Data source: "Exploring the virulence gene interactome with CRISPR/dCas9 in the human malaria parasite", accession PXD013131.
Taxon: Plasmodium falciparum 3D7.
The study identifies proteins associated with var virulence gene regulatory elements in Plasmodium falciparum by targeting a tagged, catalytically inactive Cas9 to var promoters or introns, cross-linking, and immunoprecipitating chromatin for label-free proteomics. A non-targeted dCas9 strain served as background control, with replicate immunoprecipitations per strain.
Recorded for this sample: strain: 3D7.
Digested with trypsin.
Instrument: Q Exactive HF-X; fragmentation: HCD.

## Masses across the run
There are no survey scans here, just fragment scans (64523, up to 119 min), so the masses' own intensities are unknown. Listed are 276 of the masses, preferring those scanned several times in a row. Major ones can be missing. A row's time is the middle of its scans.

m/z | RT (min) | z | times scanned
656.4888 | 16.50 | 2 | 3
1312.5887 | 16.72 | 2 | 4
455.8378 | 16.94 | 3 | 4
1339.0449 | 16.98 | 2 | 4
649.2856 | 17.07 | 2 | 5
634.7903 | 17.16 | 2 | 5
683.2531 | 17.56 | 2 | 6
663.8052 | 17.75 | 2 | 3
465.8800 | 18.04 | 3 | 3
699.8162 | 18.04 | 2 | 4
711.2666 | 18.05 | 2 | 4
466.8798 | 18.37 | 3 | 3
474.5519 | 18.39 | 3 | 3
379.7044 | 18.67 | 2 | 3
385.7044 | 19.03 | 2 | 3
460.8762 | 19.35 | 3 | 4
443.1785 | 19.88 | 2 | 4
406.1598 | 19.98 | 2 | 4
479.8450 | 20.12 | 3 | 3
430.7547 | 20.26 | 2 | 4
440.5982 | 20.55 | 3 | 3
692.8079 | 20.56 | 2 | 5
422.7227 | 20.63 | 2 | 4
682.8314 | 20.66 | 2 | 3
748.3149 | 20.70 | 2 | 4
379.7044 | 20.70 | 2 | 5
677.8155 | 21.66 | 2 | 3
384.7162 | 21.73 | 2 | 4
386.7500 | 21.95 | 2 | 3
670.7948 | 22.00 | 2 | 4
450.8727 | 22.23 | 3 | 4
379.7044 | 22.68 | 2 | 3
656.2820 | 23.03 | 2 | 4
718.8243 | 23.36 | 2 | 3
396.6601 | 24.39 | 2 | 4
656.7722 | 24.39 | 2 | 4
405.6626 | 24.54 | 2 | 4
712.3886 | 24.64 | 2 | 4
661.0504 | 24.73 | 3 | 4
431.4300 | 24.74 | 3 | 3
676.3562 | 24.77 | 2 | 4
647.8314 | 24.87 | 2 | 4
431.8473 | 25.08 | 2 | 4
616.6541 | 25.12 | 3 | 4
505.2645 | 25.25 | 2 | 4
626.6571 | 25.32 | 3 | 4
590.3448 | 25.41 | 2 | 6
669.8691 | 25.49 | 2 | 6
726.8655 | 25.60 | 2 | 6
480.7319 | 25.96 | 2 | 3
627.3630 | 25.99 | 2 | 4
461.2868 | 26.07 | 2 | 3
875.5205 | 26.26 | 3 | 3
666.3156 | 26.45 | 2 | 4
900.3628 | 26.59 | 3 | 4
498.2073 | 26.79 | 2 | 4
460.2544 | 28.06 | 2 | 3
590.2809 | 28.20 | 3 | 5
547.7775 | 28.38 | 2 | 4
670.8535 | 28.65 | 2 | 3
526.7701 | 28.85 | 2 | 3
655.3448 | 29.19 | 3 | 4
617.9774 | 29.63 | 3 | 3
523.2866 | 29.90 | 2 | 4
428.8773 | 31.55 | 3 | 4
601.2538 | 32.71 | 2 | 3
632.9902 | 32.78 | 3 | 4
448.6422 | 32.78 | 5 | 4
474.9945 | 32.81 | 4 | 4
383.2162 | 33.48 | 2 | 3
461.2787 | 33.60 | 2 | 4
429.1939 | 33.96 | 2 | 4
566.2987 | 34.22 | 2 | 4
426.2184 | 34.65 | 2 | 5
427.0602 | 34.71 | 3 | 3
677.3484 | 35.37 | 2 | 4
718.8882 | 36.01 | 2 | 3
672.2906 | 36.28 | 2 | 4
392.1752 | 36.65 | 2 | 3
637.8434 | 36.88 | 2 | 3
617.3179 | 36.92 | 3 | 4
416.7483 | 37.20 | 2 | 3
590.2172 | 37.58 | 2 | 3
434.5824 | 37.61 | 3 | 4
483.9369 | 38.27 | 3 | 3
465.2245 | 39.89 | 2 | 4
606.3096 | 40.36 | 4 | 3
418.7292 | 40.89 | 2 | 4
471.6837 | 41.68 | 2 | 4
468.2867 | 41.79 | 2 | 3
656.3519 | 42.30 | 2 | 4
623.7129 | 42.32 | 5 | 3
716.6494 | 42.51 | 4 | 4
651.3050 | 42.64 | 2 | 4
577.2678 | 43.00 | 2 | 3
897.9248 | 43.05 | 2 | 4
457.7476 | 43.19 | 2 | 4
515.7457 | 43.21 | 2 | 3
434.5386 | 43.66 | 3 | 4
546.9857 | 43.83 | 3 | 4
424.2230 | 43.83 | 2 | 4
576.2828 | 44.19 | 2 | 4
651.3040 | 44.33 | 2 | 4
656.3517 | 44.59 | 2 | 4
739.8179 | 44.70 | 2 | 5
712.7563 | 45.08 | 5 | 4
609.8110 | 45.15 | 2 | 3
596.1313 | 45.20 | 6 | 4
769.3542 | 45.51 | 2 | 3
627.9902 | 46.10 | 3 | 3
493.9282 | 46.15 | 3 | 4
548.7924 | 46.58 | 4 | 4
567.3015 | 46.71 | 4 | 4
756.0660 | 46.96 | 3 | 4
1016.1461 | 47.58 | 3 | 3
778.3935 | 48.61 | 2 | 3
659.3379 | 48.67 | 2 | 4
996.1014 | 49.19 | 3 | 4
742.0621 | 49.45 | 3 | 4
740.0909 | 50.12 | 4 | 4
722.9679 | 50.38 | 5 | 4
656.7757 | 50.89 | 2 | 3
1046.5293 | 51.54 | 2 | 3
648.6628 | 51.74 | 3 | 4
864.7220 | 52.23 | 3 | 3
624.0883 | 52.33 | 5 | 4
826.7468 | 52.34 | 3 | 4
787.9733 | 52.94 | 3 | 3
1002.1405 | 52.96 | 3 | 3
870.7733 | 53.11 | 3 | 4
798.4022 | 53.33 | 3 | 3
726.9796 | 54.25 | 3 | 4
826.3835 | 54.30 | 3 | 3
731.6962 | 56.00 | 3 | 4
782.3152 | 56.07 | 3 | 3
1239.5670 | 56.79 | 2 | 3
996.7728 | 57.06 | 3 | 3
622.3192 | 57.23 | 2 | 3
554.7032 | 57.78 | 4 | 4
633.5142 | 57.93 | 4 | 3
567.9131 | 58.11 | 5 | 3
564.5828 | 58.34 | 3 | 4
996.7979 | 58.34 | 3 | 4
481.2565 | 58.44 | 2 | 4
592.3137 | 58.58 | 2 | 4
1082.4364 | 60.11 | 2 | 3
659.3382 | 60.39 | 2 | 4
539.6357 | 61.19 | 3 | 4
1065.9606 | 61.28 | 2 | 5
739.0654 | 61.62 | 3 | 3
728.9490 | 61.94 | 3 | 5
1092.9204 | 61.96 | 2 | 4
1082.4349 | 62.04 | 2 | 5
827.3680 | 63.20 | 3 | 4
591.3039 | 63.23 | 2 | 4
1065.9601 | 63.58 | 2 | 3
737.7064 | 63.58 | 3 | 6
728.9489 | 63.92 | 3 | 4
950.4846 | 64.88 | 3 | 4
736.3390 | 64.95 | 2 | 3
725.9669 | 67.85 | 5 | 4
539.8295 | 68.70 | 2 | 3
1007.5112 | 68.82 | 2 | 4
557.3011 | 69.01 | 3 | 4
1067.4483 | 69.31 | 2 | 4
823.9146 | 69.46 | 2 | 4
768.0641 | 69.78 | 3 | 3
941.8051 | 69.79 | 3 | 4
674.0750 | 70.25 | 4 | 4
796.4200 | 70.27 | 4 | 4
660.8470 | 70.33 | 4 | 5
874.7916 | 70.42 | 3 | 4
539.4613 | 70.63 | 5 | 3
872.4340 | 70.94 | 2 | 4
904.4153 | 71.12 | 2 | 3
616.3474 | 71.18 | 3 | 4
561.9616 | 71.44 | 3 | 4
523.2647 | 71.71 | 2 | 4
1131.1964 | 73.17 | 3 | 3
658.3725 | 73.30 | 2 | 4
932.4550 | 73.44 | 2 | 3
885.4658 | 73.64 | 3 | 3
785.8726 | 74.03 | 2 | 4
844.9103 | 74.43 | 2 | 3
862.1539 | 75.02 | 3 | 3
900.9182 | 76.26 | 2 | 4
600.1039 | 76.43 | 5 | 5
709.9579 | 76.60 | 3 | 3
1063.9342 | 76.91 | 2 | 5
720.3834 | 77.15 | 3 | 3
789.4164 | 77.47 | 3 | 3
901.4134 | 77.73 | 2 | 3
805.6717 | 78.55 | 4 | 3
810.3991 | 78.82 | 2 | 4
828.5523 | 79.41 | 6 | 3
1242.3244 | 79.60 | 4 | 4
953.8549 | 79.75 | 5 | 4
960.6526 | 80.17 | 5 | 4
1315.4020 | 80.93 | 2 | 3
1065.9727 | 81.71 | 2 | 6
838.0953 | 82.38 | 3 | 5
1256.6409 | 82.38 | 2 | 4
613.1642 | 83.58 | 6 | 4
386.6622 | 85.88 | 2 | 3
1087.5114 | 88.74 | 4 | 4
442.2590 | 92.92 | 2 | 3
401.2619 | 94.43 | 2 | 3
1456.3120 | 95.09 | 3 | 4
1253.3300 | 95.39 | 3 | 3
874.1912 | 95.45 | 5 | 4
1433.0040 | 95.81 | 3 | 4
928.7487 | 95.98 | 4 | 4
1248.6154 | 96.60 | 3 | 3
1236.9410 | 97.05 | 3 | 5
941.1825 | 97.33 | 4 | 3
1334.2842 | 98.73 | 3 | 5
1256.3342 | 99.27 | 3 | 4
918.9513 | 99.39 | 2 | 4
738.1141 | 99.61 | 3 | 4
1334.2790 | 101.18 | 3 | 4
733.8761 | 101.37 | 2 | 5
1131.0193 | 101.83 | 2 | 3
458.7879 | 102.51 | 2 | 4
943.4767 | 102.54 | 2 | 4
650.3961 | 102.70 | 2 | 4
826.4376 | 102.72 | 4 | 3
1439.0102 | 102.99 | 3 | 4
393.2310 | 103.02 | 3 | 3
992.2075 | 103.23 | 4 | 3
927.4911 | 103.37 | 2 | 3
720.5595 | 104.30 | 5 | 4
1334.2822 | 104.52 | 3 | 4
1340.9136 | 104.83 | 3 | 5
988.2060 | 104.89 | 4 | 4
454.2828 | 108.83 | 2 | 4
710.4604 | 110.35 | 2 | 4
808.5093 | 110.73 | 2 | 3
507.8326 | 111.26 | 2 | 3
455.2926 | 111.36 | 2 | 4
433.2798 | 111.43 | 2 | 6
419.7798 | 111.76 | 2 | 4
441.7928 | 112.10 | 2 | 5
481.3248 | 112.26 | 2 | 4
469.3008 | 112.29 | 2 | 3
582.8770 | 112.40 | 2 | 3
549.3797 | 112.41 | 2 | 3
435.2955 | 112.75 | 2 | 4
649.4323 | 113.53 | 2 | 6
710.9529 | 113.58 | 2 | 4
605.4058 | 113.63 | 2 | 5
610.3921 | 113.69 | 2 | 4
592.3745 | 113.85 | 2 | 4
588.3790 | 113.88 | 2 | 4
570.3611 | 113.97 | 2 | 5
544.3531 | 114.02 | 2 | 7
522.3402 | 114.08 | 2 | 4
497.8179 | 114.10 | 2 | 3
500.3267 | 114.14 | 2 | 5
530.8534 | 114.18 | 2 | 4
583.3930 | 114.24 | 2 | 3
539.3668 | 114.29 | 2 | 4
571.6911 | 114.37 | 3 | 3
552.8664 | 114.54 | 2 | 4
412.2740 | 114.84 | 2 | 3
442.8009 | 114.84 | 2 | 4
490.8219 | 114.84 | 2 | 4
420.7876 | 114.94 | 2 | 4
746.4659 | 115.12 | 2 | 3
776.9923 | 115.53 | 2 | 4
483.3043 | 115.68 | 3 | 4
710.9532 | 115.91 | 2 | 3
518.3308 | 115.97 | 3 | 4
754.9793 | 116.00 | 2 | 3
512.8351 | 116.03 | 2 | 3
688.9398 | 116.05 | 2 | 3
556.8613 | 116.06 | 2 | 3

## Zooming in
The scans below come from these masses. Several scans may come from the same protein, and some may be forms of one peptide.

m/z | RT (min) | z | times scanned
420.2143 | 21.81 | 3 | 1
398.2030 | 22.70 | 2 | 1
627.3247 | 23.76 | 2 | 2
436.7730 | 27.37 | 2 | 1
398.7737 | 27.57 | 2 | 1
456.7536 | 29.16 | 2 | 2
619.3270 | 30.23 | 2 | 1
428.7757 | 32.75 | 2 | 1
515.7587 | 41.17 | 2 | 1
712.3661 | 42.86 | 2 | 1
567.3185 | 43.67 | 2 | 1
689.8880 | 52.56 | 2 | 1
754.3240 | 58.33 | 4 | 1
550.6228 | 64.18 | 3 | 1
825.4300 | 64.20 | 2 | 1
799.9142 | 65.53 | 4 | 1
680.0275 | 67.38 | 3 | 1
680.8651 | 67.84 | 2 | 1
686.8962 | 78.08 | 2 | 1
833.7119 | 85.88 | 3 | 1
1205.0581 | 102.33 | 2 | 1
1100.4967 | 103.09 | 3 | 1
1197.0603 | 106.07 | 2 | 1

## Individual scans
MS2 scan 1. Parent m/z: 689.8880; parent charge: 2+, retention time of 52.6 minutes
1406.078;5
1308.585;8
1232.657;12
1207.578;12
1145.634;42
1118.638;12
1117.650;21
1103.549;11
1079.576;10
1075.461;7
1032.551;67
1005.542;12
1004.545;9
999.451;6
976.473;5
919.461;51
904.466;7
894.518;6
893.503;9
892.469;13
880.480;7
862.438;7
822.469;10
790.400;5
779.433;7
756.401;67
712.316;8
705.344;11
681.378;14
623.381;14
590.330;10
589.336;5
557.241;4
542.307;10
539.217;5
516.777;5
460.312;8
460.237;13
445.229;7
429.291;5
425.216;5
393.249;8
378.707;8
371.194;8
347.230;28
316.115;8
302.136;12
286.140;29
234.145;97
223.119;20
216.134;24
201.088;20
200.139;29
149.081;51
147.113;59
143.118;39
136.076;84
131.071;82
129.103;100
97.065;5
Possible peptides:
#1 TAS(-h2o)RSFLSSLLSK: 10%
#2 TASRS(-h2o)FLSSLLSK: 10%
#3 T(-h2o)ASRSFLSSLLSK: 5%
#4 TASRSFLS(-h2o)SLLSK: 5%
From: Plasmodium RESA N-terminal domain-containing protein (PF3D7_0424600, Q8IFM0), if the peptide is right
Assignments (top candidate):
  147.113 y1
  234.145 y2
  347.230 y3
  460.312 y4
  919.461 b9
  460.237 b9^2
  1032.551 b10
  516.777 b10^2
  1145.634 b11
  1232.657 b12
  129.103 y1-18
  216.134 y2-18
  681.378 precursor-17^2

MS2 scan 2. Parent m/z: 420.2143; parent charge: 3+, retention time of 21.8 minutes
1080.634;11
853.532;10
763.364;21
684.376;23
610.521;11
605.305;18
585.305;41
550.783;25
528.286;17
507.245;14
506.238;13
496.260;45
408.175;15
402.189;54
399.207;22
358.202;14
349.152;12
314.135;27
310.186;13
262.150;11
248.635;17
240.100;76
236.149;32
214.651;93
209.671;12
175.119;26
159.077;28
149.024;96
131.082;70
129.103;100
Possible peptides:
#1 SAVSFRDPHSR: 98%
From: Protein transport protein SEC31 (PF3D7_0214100, O96221)
Assignments:
  175.119 y1
  262.150 y2
  399.207 y3
  496.260 y4
  248.635 y4^2
  550.783 y9^2
  159.077 b2
  763.364 b7
  131.082 a2
  506.238 int(SFRD)

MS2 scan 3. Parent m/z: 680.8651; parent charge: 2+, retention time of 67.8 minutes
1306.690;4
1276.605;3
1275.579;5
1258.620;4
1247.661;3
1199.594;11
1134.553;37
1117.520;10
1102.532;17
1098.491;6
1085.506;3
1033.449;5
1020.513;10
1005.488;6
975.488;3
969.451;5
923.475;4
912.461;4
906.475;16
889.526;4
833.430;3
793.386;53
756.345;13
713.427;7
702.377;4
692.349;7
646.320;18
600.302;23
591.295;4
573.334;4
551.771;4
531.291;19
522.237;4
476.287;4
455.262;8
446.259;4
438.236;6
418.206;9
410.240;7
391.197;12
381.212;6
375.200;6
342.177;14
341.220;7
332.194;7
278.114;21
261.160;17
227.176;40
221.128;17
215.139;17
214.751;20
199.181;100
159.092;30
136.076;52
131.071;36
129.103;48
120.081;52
Possible peptides:
#1 IINNLFDINER: 99%
From: Phosphatidylserine decarboxylase proenzyme (Q9GPP8)
Assignments:
  418.206 y3
  531.291 y4
  646.320 y5
  793.386 y6
  906.475 y7
  1020.513 y8
  1134.553 y9
  227.176 b2
  341.220 b3
  455.262 b4
  1117.520 y9-17
  438.236 b4-17
  199.181 a2
  261.160 int(LF)
  342.177 int(INN)
  120.081 immonium F
Probable second peptide in the scan: ILYNLFLEYNPHM(ox)NNK/3 at m/z 680.34, with y3 375.200, y4 522.237, y6 756.345, y8 1033.449, y10 1275.579

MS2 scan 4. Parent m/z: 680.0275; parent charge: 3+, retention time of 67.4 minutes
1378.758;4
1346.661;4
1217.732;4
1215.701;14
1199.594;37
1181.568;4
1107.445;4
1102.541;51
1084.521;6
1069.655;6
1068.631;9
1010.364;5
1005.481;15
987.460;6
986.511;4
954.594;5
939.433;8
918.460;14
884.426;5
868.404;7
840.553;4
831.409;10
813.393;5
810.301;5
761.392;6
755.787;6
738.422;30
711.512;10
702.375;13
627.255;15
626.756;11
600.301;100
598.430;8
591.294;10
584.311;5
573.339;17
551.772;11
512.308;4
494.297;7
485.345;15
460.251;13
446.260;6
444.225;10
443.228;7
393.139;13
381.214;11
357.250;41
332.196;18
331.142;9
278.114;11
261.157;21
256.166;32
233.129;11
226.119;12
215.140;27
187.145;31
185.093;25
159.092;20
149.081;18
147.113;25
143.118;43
Possible peptides:
#1 GLYNDPYFNNEIIKPLK: 99%
From: ABC transporter E family member 1, putative (PF3D7_1368200, Q8I6Z4)
Assignments:
  147.113 y1
  357.250 y3
  485.345 y4
  598.430 y5
  711.512 y6
  840.553 y7
  954.594 y8
  1068.631 y9
  1215.701 y10
  1378.758 y11
  738.422 y12^2
  143.118 a2
  393.139 int(YND)

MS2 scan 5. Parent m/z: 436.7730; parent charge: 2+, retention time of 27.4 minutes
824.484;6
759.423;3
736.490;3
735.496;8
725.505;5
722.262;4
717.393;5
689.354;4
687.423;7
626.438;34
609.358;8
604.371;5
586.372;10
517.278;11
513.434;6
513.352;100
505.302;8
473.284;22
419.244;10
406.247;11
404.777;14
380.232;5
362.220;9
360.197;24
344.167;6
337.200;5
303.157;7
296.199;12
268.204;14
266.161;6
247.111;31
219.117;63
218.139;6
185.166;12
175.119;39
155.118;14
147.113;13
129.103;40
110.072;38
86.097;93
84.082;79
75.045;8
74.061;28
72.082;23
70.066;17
Possible peptides:
#1 M(ox)VIPLKR: 98%
From: 60S ribosomal protein L14, putative (PF3D7_1431700, Q8ILE8)
Assignments:
  175.119 y1
  513.352 y4
  626.438 y5
  725.505 y6
  247.111 b2
  360.197 b3
  296.199 b3-64
  219.117 a2
  404.777 precursor-64^2
  70.066 immonium P
  72.082 immonium V
  84.082 immonium K-17
  86.097 immonium L/I

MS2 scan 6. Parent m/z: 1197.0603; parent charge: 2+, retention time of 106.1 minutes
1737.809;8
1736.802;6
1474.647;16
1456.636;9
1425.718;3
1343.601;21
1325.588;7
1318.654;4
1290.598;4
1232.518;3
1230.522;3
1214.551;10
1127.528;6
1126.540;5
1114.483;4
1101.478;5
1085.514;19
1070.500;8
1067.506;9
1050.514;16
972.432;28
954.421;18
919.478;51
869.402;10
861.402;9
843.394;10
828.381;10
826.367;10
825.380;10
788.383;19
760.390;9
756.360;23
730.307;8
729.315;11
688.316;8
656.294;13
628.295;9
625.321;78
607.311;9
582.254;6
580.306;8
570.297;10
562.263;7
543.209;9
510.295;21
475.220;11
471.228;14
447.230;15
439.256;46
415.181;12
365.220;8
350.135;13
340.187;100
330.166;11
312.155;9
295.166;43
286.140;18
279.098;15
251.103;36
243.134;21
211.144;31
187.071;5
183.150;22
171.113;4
Possible peptides:
#1 IESYYSTQIEEMPLEVADYL: 99%
From: RNA helicase (PF3D7_1468700, Q8IKF0)
Assignments:
  295.166 y2
  919.478 y8
  1050.514 y9
  243.134 b2
  330.166 b3
  656.294 b5
  972.432 b8
  1085.514 b9
  1214.551 b10
  1343.601 b11
  1474.647 b12
  1290.598 y11-18
  312.155 b3-18
  475.220 b4-18
  826.367 b7-18
  954.421 b8-18
  1067.506 b9-18
  1325.588 b11-18
  1456.636 b12-18
  628.295 a5
  286.140 int(VAD)
  340.187 int(PLE)
  350.135 int(ADY)
  415.181 int(EVAD)
  439.256 int(PLEV)
  471.228 int(EMPL)
  510.295 int(PLEVA)
  543.209 int(ESYY)
  625.321 int(PLEVAD)

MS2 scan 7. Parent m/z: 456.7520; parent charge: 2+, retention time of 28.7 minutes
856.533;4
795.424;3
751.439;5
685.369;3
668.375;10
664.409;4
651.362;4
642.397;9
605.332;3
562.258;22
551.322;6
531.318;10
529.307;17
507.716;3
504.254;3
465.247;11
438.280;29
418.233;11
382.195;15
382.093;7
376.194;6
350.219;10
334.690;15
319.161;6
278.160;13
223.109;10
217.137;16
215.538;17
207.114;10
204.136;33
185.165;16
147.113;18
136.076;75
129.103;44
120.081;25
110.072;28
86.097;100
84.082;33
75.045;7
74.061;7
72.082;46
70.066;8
Possible peptides:
#1 IMHLVDGK: 99%
From: Glideosome-associated protein 40, putative (PF3D7_0515700, Q8I3V1)
Assignments:
  147.113 y1
  204.136 y2
  319.161 y3
  418.233 y4
  531.318 y5
  668.375 y6
  334.690 y6^2
  382.195 b3
  129.103 y1-18
  651.362 y6-17
  217.137 a2
  350.219 int(HLV)
  465.247 int(HLVD)
  72.082 immonium V
  84.082 immonium K-17
  86.097 immonium L/I
  110.072 immonium H

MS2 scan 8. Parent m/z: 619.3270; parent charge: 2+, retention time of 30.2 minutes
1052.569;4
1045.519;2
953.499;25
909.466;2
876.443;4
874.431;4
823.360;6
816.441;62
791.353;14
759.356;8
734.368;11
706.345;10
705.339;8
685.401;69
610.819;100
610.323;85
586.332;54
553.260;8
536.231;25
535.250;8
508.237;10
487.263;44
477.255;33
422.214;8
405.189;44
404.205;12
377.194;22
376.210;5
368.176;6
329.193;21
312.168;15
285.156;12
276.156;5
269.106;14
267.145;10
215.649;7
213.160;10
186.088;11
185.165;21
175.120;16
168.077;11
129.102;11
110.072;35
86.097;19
Possible peptides:
#1 QGVHMVVGTPGR: 99%
From: RNA helicase (PF3D7_1468700, Q8IKF0)
Assignments:
  175.120 y1
  329.193 y3
  487.263 y5
  586.332 y6
  685.401 y7
  816.441 y8
  953.499 y9
  477.255 y9^2
  1052.569 y10
  186.088 b2
  285.156 b3
  422.214 b4
  553.260 b5
  909.466 b9
  312.168 y3-17
  168.077 b2-18
  267.145 b3-18
  404.205 b4-18
  405.189 b4-17
  535.250 b5-18
  536.231 b5-17
  734.368 b7-17
  1045.519 b11-18
  610.323 precursor-18^2
  610.819 precursor-17^2
  269.106 int(HM)
  368.176 int(VHM)
  110.072 immonium H

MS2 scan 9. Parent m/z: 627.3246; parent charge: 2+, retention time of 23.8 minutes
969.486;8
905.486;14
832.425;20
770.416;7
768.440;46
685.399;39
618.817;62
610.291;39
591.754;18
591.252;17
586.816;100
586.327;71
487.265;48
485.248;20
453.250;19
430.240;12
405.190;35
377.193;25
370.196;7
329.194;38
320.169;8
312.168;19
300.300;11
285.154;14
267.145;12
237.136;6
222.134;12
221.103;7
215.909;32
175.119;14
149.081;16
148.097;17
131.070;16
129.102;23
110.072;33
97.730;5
Against scan 8, this peptide measures about 16.00 Da heavier. Recurring here: scan 8's b3, y1, y3, y5, y6 and y7. Shifted by that mass, divided by the ion's charge: scan 8's y8 to 832.425, y9 to 969.486, y9^2 to 485.248.
Possible peptides:
#1 QGVHM(ox)VVGTPGR: 99%
From: RNA helicase (PF3D7_1468700, Q8IKF0)
Assignments:
  175.119 y1
  329.194 y3
  430.240 y4
  487.265 y5
  586.327 y6
  685.399 y7
  832.425 y8
  969.486 y9
  485.248 y9^2
  285.154 b3
  312.168 y3-17
  905.486 y9-64
  453.250 y9-64^2
  267.145 b3-18
  405.190 b4-17
  618.817 precursor-17^2
  237.136 int(VH)
  110.072 immonium H

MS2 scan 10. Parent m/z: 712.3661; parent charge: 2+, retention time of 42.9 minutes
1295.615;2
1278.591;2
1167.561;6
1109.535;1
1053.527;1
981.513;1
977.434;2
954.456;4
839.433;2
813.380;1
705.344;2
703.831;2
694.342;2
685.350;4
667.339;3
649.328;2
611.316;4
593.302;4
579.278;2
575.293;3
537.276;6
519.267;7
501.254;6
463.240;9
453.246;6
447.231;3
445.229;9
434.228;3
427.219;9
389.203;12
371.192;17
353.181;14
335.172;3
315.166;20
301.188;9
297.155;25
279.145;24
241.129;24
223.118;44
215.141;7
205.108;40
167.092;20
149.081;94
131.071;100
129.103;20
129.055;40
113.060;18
Possible peptides:
#1 KQNVDFLYDGPK: 90%
From: Fumarate hydratase (PF3D7_0927300, Q8I2N6)
Assignments:
  301.188 y3
  579.278 y5
  839.433 y7
  954.456 y8
  1053.527 y9
  1167.561 y10
  1295.615 y11
  129.103 y1-18
  1278.591 y11-17
  453.246 b4-17

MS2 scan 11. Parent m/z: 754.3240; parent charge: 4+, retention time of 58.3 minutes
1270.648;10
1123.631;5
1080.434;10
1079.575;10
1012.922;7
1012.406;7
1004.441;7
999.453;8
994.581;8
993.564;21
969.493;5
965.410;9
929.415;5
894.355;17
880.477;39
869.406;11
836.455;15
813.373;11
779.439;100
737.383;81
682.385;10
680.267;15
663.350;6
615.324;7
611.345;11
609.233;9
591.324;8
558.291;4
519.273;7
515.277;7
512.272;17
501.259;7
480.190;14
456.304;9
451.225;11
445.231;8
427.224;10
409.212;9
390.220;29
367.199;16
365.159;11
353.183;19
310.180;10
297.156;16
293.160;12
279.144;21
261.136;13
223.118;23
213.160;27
Possible peptides: unassigned

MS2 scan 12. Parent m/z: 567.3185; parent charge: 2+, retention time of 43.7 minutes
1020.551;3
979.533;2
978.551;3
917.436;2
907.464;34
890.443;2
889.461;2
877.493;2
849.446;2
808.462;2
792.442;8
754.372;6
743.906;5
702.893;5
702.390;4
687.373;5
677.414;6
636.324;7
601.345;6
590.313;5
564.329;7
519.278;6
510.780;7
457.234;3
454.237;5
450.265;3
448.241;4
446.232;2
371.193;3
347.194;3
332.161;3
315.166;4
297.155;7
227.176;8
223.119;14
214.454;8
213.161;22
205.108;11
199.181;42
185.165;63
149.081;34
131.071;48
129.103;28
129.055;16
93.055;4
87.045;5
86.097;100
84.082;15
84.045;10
Possible peptides:
#1 LIDDINKFR: 99%
From: Plasmodium RESA N-terminal domain-containing protein (PF3D7_0424600, Q8IFM0)
Assignments:
  564.329 y4
  677.414 y5
  792.442 y6
  907.464 y7
  454.237 y7^2
  1020.551 y8
  510.780 y8^2
  227.176 b2
  457.234 b4
  889.461 y7-18
  890.443 y7-17
  199.181 a2
  84.082 immonium K-17
  86.097 immonium L/I

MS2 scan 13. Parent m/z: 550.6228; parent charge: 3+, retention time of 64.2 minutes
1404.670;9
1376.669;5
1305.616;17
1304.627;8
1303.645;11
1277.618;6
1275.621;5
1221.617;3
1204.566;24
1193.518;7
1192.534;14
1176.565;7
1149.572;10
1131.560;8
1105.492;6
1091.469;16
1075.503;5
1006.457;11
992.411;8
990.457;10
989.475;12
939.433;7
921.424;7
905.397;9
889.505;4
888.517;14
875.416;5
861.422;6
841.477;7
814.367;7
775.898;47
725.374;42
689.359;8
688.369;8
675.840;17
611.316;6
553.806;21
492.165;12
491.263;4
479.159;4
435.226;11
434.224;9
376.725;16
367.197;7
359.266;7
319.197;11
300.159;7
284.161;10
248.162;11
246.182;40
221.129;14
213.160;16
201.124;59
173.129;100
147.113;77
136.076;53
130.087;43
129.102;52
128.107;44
Possible peptides:
#1 VTVEDERFEWLVK: 99%
From: Obg-like ATPase 1 (PF3D7_0722400, Q8IBM9)
Assignments:
  147.113 y1
  246.182 y2
  359.266 y3
  553.806 y8^2
  611.316 y9^2
  675.840 y10^2
  725.374 y11^2
  775.898 y12^2
  201.124 b2
  1404.670 b11
  129.102 y1-18
  130.087 y1-17
  173.129 a2
  213.160 int(LV)

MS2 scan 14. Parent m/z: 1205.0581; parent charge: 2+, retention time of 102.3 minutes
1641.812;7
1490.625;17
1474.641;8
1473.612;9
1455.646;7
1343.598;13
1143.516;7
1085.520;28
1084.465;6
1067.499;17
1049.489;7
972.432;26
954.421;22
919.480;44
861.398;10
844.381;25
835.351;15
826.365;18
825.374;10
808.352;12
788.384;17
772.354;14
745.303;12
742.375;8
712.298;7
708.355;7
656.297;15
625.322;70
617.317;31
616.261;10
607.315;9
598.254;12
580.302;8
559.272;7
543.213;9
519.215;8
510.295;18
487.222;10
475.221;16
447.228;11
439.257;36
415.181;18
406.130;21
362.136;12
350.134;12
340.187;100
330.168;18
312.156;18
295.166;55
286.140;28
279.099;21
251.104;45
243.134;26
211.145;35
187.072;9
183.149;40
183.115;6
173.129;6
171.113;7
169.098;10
Relative to scan 6, the neutral mass is about 16.00 Da heavier. Recurring here: that scan's b2, b3, b5, b8, b9, b11, y2 and y8. Shifted by that mass: that scan's b12 to 1490.625.
Possible peptides:
#1 IESYYSTQIEEM(ox)PLEVADYL: 99%
From: RNA helicase (PF3D7_1468700, Q8IKF0)
Assignments:
  295.166 y2
  580.302 y5
  919.480 y8
  243.134 b2
  330.168 b3
  656.297 b5
  844.381 b7
  972.432 b8
  1085.520 b9
  1343.598 b11
  1490.625 b12
  312.156 b3-18
  475.221 b4-18
  826.365 b7-18
  954.421 b8-18
  1067.499 b9-18
  1473.612 b12-17
  286.140 int(VAD)
  340.187 int(PLE)
  350.134 int(ADY)
  406.130 int(EEM(ox))
  415.181 int(EVAD)
  439.257 int(PLEV)
  487.222 int(EM(ox)PL)
  510.295 int(PLEVA)
  519.215 int(IEEM(ox))
  543.213 int(ESYY)
  625.322 int(PLEVAD)

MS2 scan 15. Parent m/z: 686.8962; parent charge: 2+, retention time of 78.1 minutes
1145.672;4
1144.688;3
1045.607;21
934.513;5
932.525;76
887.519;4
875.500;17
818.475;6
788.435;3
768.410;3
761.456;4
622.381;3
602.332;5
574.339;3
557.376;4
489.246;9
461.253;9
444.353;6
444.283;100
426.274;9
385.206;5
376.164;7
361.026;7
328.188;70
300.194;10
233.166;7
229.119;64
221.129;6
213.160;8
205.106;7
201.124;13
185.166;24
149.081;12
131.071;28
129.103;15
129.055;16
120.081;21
Possible peptides:
#1 IDVIGGGGFIPSIK: 99%
From: Zinc finger protein, putative (PF3D7_1317400, A0A5K1K928)
Assignments:
  444.283 y4
  761.456 y7
  818.475 y8
  875.500 y9
  932.525 y10
  1045.607 y11
  1144.688 y12
  229.119 b2
  328.188 b3
  129.103 y1-18
  426.274 y4-18
  201.124 a2
  300.194 a3
  185.166 int(VI-28)
  213.160 int(VI)
  120.081 immonium F

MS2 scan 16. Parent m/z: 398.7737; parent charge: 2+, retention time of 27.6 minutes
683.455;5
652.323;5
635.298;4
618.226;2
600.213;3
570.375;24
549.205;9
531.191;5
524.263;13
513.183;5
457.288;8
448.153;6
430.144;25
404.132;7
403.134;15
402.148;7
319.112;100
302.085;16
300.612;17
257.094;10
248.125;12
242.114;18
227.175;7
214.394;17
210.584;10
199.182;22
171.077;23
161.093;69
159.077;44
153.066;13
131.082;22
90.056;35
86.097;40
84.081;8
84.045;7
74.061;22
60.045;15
Possible peptides:
#1 LLLGRPK: 95%
From: Obg-like ATPase 1 (PF3D7_0722400, Q8IBM9)
Assignments:
  457.288 y4
  570.375 y5
  683.455 y6
  227.175 b2
  199.182 a2
  84.081 immonium K-17
  86.097 immonium L/I

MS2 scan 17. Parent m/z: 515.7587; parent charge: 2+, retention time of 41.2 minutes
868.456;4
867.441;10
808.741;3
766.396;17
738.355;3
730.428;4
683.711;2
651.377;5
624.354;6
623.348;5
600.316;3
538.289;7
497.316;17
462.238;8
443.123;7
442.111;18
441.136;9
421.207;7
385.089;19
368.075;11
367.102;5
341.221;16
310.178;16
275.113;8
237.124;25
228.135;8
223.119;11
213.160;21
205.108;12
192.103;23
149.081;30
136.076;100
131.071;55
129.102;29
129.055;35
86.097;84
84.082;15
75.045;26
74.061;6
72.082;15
Possible peptides:
#1 YTDLVEYK: 99%
From: Obg-like ATPase 1 (PF3D7_0722400, Q8IBM9)
Assignments:
  310.178 y2
  538.289 y4
  651.377 y5
  766.396 y6
  867.441 y7
  129.102 y1-18
  421.207 y3-18
  237.124 a2
  213.160 int(LV)
  72.082 immonium V
  74.061 immonium T
  84.082 immonium K-17
  86.097 immonium L/I
  136.076 immonium Y

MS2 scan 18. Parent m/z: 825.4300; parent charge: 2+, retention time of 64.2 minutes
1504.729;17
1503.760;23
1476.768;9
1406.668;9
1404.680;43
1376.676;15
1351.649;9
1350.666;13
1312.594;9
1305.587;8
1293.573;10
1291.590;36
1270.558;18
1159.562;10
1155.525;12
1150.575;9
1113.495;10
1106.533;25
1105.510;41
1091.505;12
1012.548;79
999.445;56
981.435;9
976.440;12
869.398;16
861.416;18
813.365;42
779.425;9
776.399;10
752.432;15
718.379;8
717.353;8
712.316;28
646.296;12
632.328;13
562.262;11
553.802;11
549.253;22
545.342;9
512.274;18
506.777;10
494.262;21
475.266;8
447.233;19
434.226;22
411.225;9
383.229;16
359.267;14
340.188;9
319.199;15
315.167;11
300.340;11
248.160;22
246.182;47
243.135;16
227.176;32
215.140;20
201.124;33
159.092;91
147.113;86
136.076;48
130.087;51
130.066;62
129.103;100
The same neutral mass as scan 13, at another charge and at about the same time. Recurring here: that scan's b2, b11, y1, y2, y3 and y8^2.
Possible peptides:
#1 VTVEDERFEWLVK: 99%
From: Obg-like ATPase 1 (PF3D7_0722400, Q8IBM9)
Assignments:
  147.113 y1
  246.182 y2
  359.267 y3
  545.342 y4
  411.225 y6^2
  553.802 y8^2
  1350.666 y10
  201.124 b2
  1105.510 b9
  1291.590 b10
  646.296 b10^2
  1404.680 b11
  1503.760 b12
  129.103 y1-18
  130.087 y1-17
  1376.676 a11
  562.262 int(ERFE)
  159.092 immonium W

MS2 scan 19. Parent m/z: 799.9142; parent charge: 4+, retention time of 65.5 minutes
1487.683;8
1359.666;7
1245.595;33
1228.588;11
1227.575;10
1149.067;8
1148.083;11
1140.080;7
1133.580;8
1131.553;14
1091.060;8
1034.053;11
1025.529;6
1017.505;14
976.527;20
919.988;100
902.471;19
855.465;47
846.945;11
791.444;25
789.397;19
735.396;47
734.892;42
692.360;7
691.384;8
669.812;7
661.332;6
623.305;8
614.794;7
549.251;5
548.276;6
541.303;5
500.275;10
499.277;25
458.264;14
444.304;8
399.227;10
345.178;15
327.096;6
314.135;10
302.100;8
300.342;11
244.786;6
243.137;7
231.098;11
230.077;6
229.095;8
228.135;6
Possible peptides: no reliable match

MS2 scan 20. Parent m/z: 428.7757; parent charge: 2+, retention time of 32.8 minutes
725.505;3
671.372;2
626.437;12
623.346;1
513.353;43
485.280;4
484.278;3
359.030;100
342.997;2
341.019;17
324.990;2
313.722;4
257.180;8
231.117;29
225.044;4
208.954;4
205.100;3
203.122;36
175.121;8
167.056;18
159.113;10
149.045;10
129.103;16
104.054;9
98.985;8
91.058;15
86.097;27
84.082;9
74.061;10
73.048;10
Compared with scan 5, the neutral mass is about 15.99 Da lighter. Shared peaks include scan 5's y1, y4, y5 and y6. Shifted by that mass: scan 5's b2 to 231.117.
Possible peptides:
#1 MVIPLKR: 98%
From: 60S ribosomal protein L14, putative (PF3D7_1431700, Q8ILE8)
Assignments:
  175.121 y1
  513.353 y4
  257.180 y4^2
  626.437 y5
  313.722 y5^2
  725.505 y6
  231.117 b2
  203.122 a2
  84.082 immonium K-17
  86.097 immonium L/I
  104.054 immonium M

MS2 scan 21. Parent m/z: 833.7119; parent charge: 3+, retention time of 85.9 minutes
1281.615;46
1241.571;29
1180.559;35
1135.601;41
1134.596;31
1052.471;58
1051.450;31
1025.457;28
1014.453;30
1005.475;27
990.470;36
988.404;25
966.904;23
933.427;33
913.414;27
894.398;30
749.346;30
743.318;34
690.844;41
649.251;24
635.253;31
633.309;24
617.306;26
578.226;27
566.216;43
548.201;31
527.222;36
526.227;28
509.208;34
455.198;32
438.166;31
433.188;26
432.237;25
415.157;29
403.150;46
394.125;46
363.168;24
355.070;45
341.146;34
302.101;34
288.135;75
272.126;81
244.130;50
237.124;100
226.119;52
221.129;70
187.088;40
Possible peptides: no peptide assigned

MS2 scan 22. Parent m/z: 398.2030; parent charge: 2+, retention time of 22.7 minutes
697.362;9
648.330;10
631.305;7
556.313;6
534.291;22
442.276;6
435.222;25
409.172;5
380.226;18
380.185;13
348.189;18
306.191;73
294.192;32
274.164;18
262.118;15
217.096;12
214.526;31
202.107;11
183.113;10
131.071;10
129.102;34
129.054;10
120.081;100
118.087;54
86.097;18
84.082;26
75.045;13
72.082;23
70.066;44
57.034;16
Possible peptides:
#1 FNVSSGGK: 99%
From: Obg-like ATPase 1 (PF3D7_0722400, Q8IBM9)
Assignments:
  348.189 y4
  435.222 y5
  534.291 y6
  648.330 y7
  262.118 b2
  129.102 y1-18
  631.305 y7-17
  72.082 immonium V
  84.082 immonium K-17
  120.081 immonium F

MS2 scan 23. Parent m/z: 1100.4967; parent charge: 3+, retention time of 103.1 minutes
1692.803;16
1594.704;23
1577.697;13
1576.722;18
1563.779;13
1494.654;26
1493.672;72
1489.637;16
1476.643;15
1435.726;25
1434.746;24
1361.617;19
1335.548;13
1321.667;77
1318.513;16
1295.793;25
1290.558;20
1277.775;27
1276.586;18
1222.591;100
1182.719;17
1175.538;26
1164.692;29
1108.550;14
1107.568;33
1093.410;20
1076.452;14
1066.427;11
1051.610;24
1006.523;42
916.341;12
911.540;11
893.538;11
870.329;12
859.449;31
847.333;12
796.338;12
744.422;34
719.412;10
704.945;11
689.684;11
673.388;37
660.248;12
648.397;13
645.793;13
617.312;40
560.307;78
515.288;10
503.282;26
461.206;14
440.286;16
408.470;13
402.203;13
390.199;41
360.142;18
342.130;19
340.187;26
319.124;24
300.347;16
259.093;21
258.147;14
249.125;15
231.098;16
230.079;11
Possible peptides:
#1 EETFNNENDIEGNTEEIVDTFDALGLNEK: 99%
From: RNA helicase (PF3D7_1468700, Q8IKF0)
Assignments:
  390.199 y3
  503.282 y4
  560.307 y5
  673.388 y6
  744.422 y7
  859.449 y8
  1006.523 y9
  1107.568 y10
  1222.591 y11
  1321.667 y12
  1434.746 y13
  1563.779 y14
  1692.803 y15
  259.093 b2
  360.142 b3
  1093.410 b9
  1335.548 b11
  258.147 y2-18
  1576.722 y28-18^2
  342.130 b3-18
  1318.513 b11-17
  231.098 a2
  230.079 int(ND)
  249.125 int(TF)

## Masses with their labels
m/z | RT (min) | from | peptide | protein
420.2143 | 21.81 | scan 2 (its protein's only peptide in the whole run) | SAVSFRDPHSR | Protein transport protein SEC31 (O96221) (rests on one peptide)
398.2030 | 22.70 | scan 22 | FNVSSGGK | Obg-like ATPase 1 (Q8IBM9)
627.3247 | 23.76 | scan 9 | QGVHM(ox)VVGTPGR | RNA helicase (Q8IKF0)
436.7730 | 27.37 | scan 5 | M(ox)VIPLKR | 60S ribosomal protein L14, putative (Q8ILE8)
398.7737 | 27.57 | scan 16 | LLLGRPK | Obg-like ATPase 1 (Q8IBM9)
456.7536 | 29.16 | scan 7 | IMHLVDGK | Glideosome-associated protein 40, putative (Q8I3V1)
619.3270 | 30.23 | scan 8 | QGVHMVVGTPGR | RNA helicase (Q8IKF0)
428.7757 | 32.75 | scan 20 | MVIPLKR | 60S ribosomal protein L14, putative (Q8ILE8)
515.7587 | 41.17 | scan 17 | YTDLVEYK | Obg-like ATPase 1 (Q8IBM9)
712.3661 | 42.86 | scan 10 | KQNVDFLYDGPK | Fumarate hydratase (Q8I2N6)
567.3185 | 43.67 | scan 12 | LIDDINKFR | Plasmodium RESA N-terminal domain-containing protein (Q8IFM0)
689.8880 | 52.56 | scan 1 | TAS(-h2o)RSFLSSLLSK (only a guess) | Plasmodium RESA N-terminal domain-containing protein (Q8IFM0), if the peptide is right
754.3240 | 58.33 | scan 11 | no label | -
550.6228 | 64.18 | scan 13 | VTVEDERFEWLVK | Obg-like ATPase 1 (Q8IBM9)
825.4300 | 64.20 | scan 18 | VTVEDERFEWLVK | Obg-like ATPase 1 (Q8IBM9)
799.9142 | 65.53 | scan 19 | no label | -
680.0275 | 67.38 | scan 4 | GLYNDPYFNNEIIKPLK | ABC transporter E family member 1, putative (Q8I6Z4)
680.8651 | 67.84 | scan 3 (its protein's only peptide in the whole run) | IINNLFDINER | Phosphatidylserine decarboxylase proenzyme (Q9GPP8) (rests on one peptide)
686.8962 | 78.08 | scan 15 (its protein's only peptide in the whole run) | IDVIGGGGFIPSIK | Zinc finger protein, putative (A0A5K1K928) (rests on one peptide)
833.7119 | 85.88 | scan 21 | no label | -
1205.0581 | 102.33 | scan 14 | IESYYSTQIEEM(ox)PLEVADYL | RNA helicase (Q8IKF0)
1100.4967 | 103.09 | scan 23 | EETFNNENDIEGNTEEIVDTFDALGLNEK | RNA helicase (Q8IKF0)
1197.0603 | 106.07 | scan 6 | IESYYSTQIEEMPLEVADYL | RNA helicase (Q8IKF0)

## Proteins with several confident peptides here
- Scans 6, 8, 9, 14 and 23: 3 peptides of RNA helicase (PF3D7_1468700, Q8IKF0). These scans cover residues 5-33, 140-151 and 379-398 of its 398 residues.
- Scans 13, 16, 17, 18 and 22: 4 peptides of Obg-like ATPase 1 (PF3D7_0722400, Q8IBM9). These scans cover residues 13-19, 63-75, 348-355 and 385-392 of its 393 residues.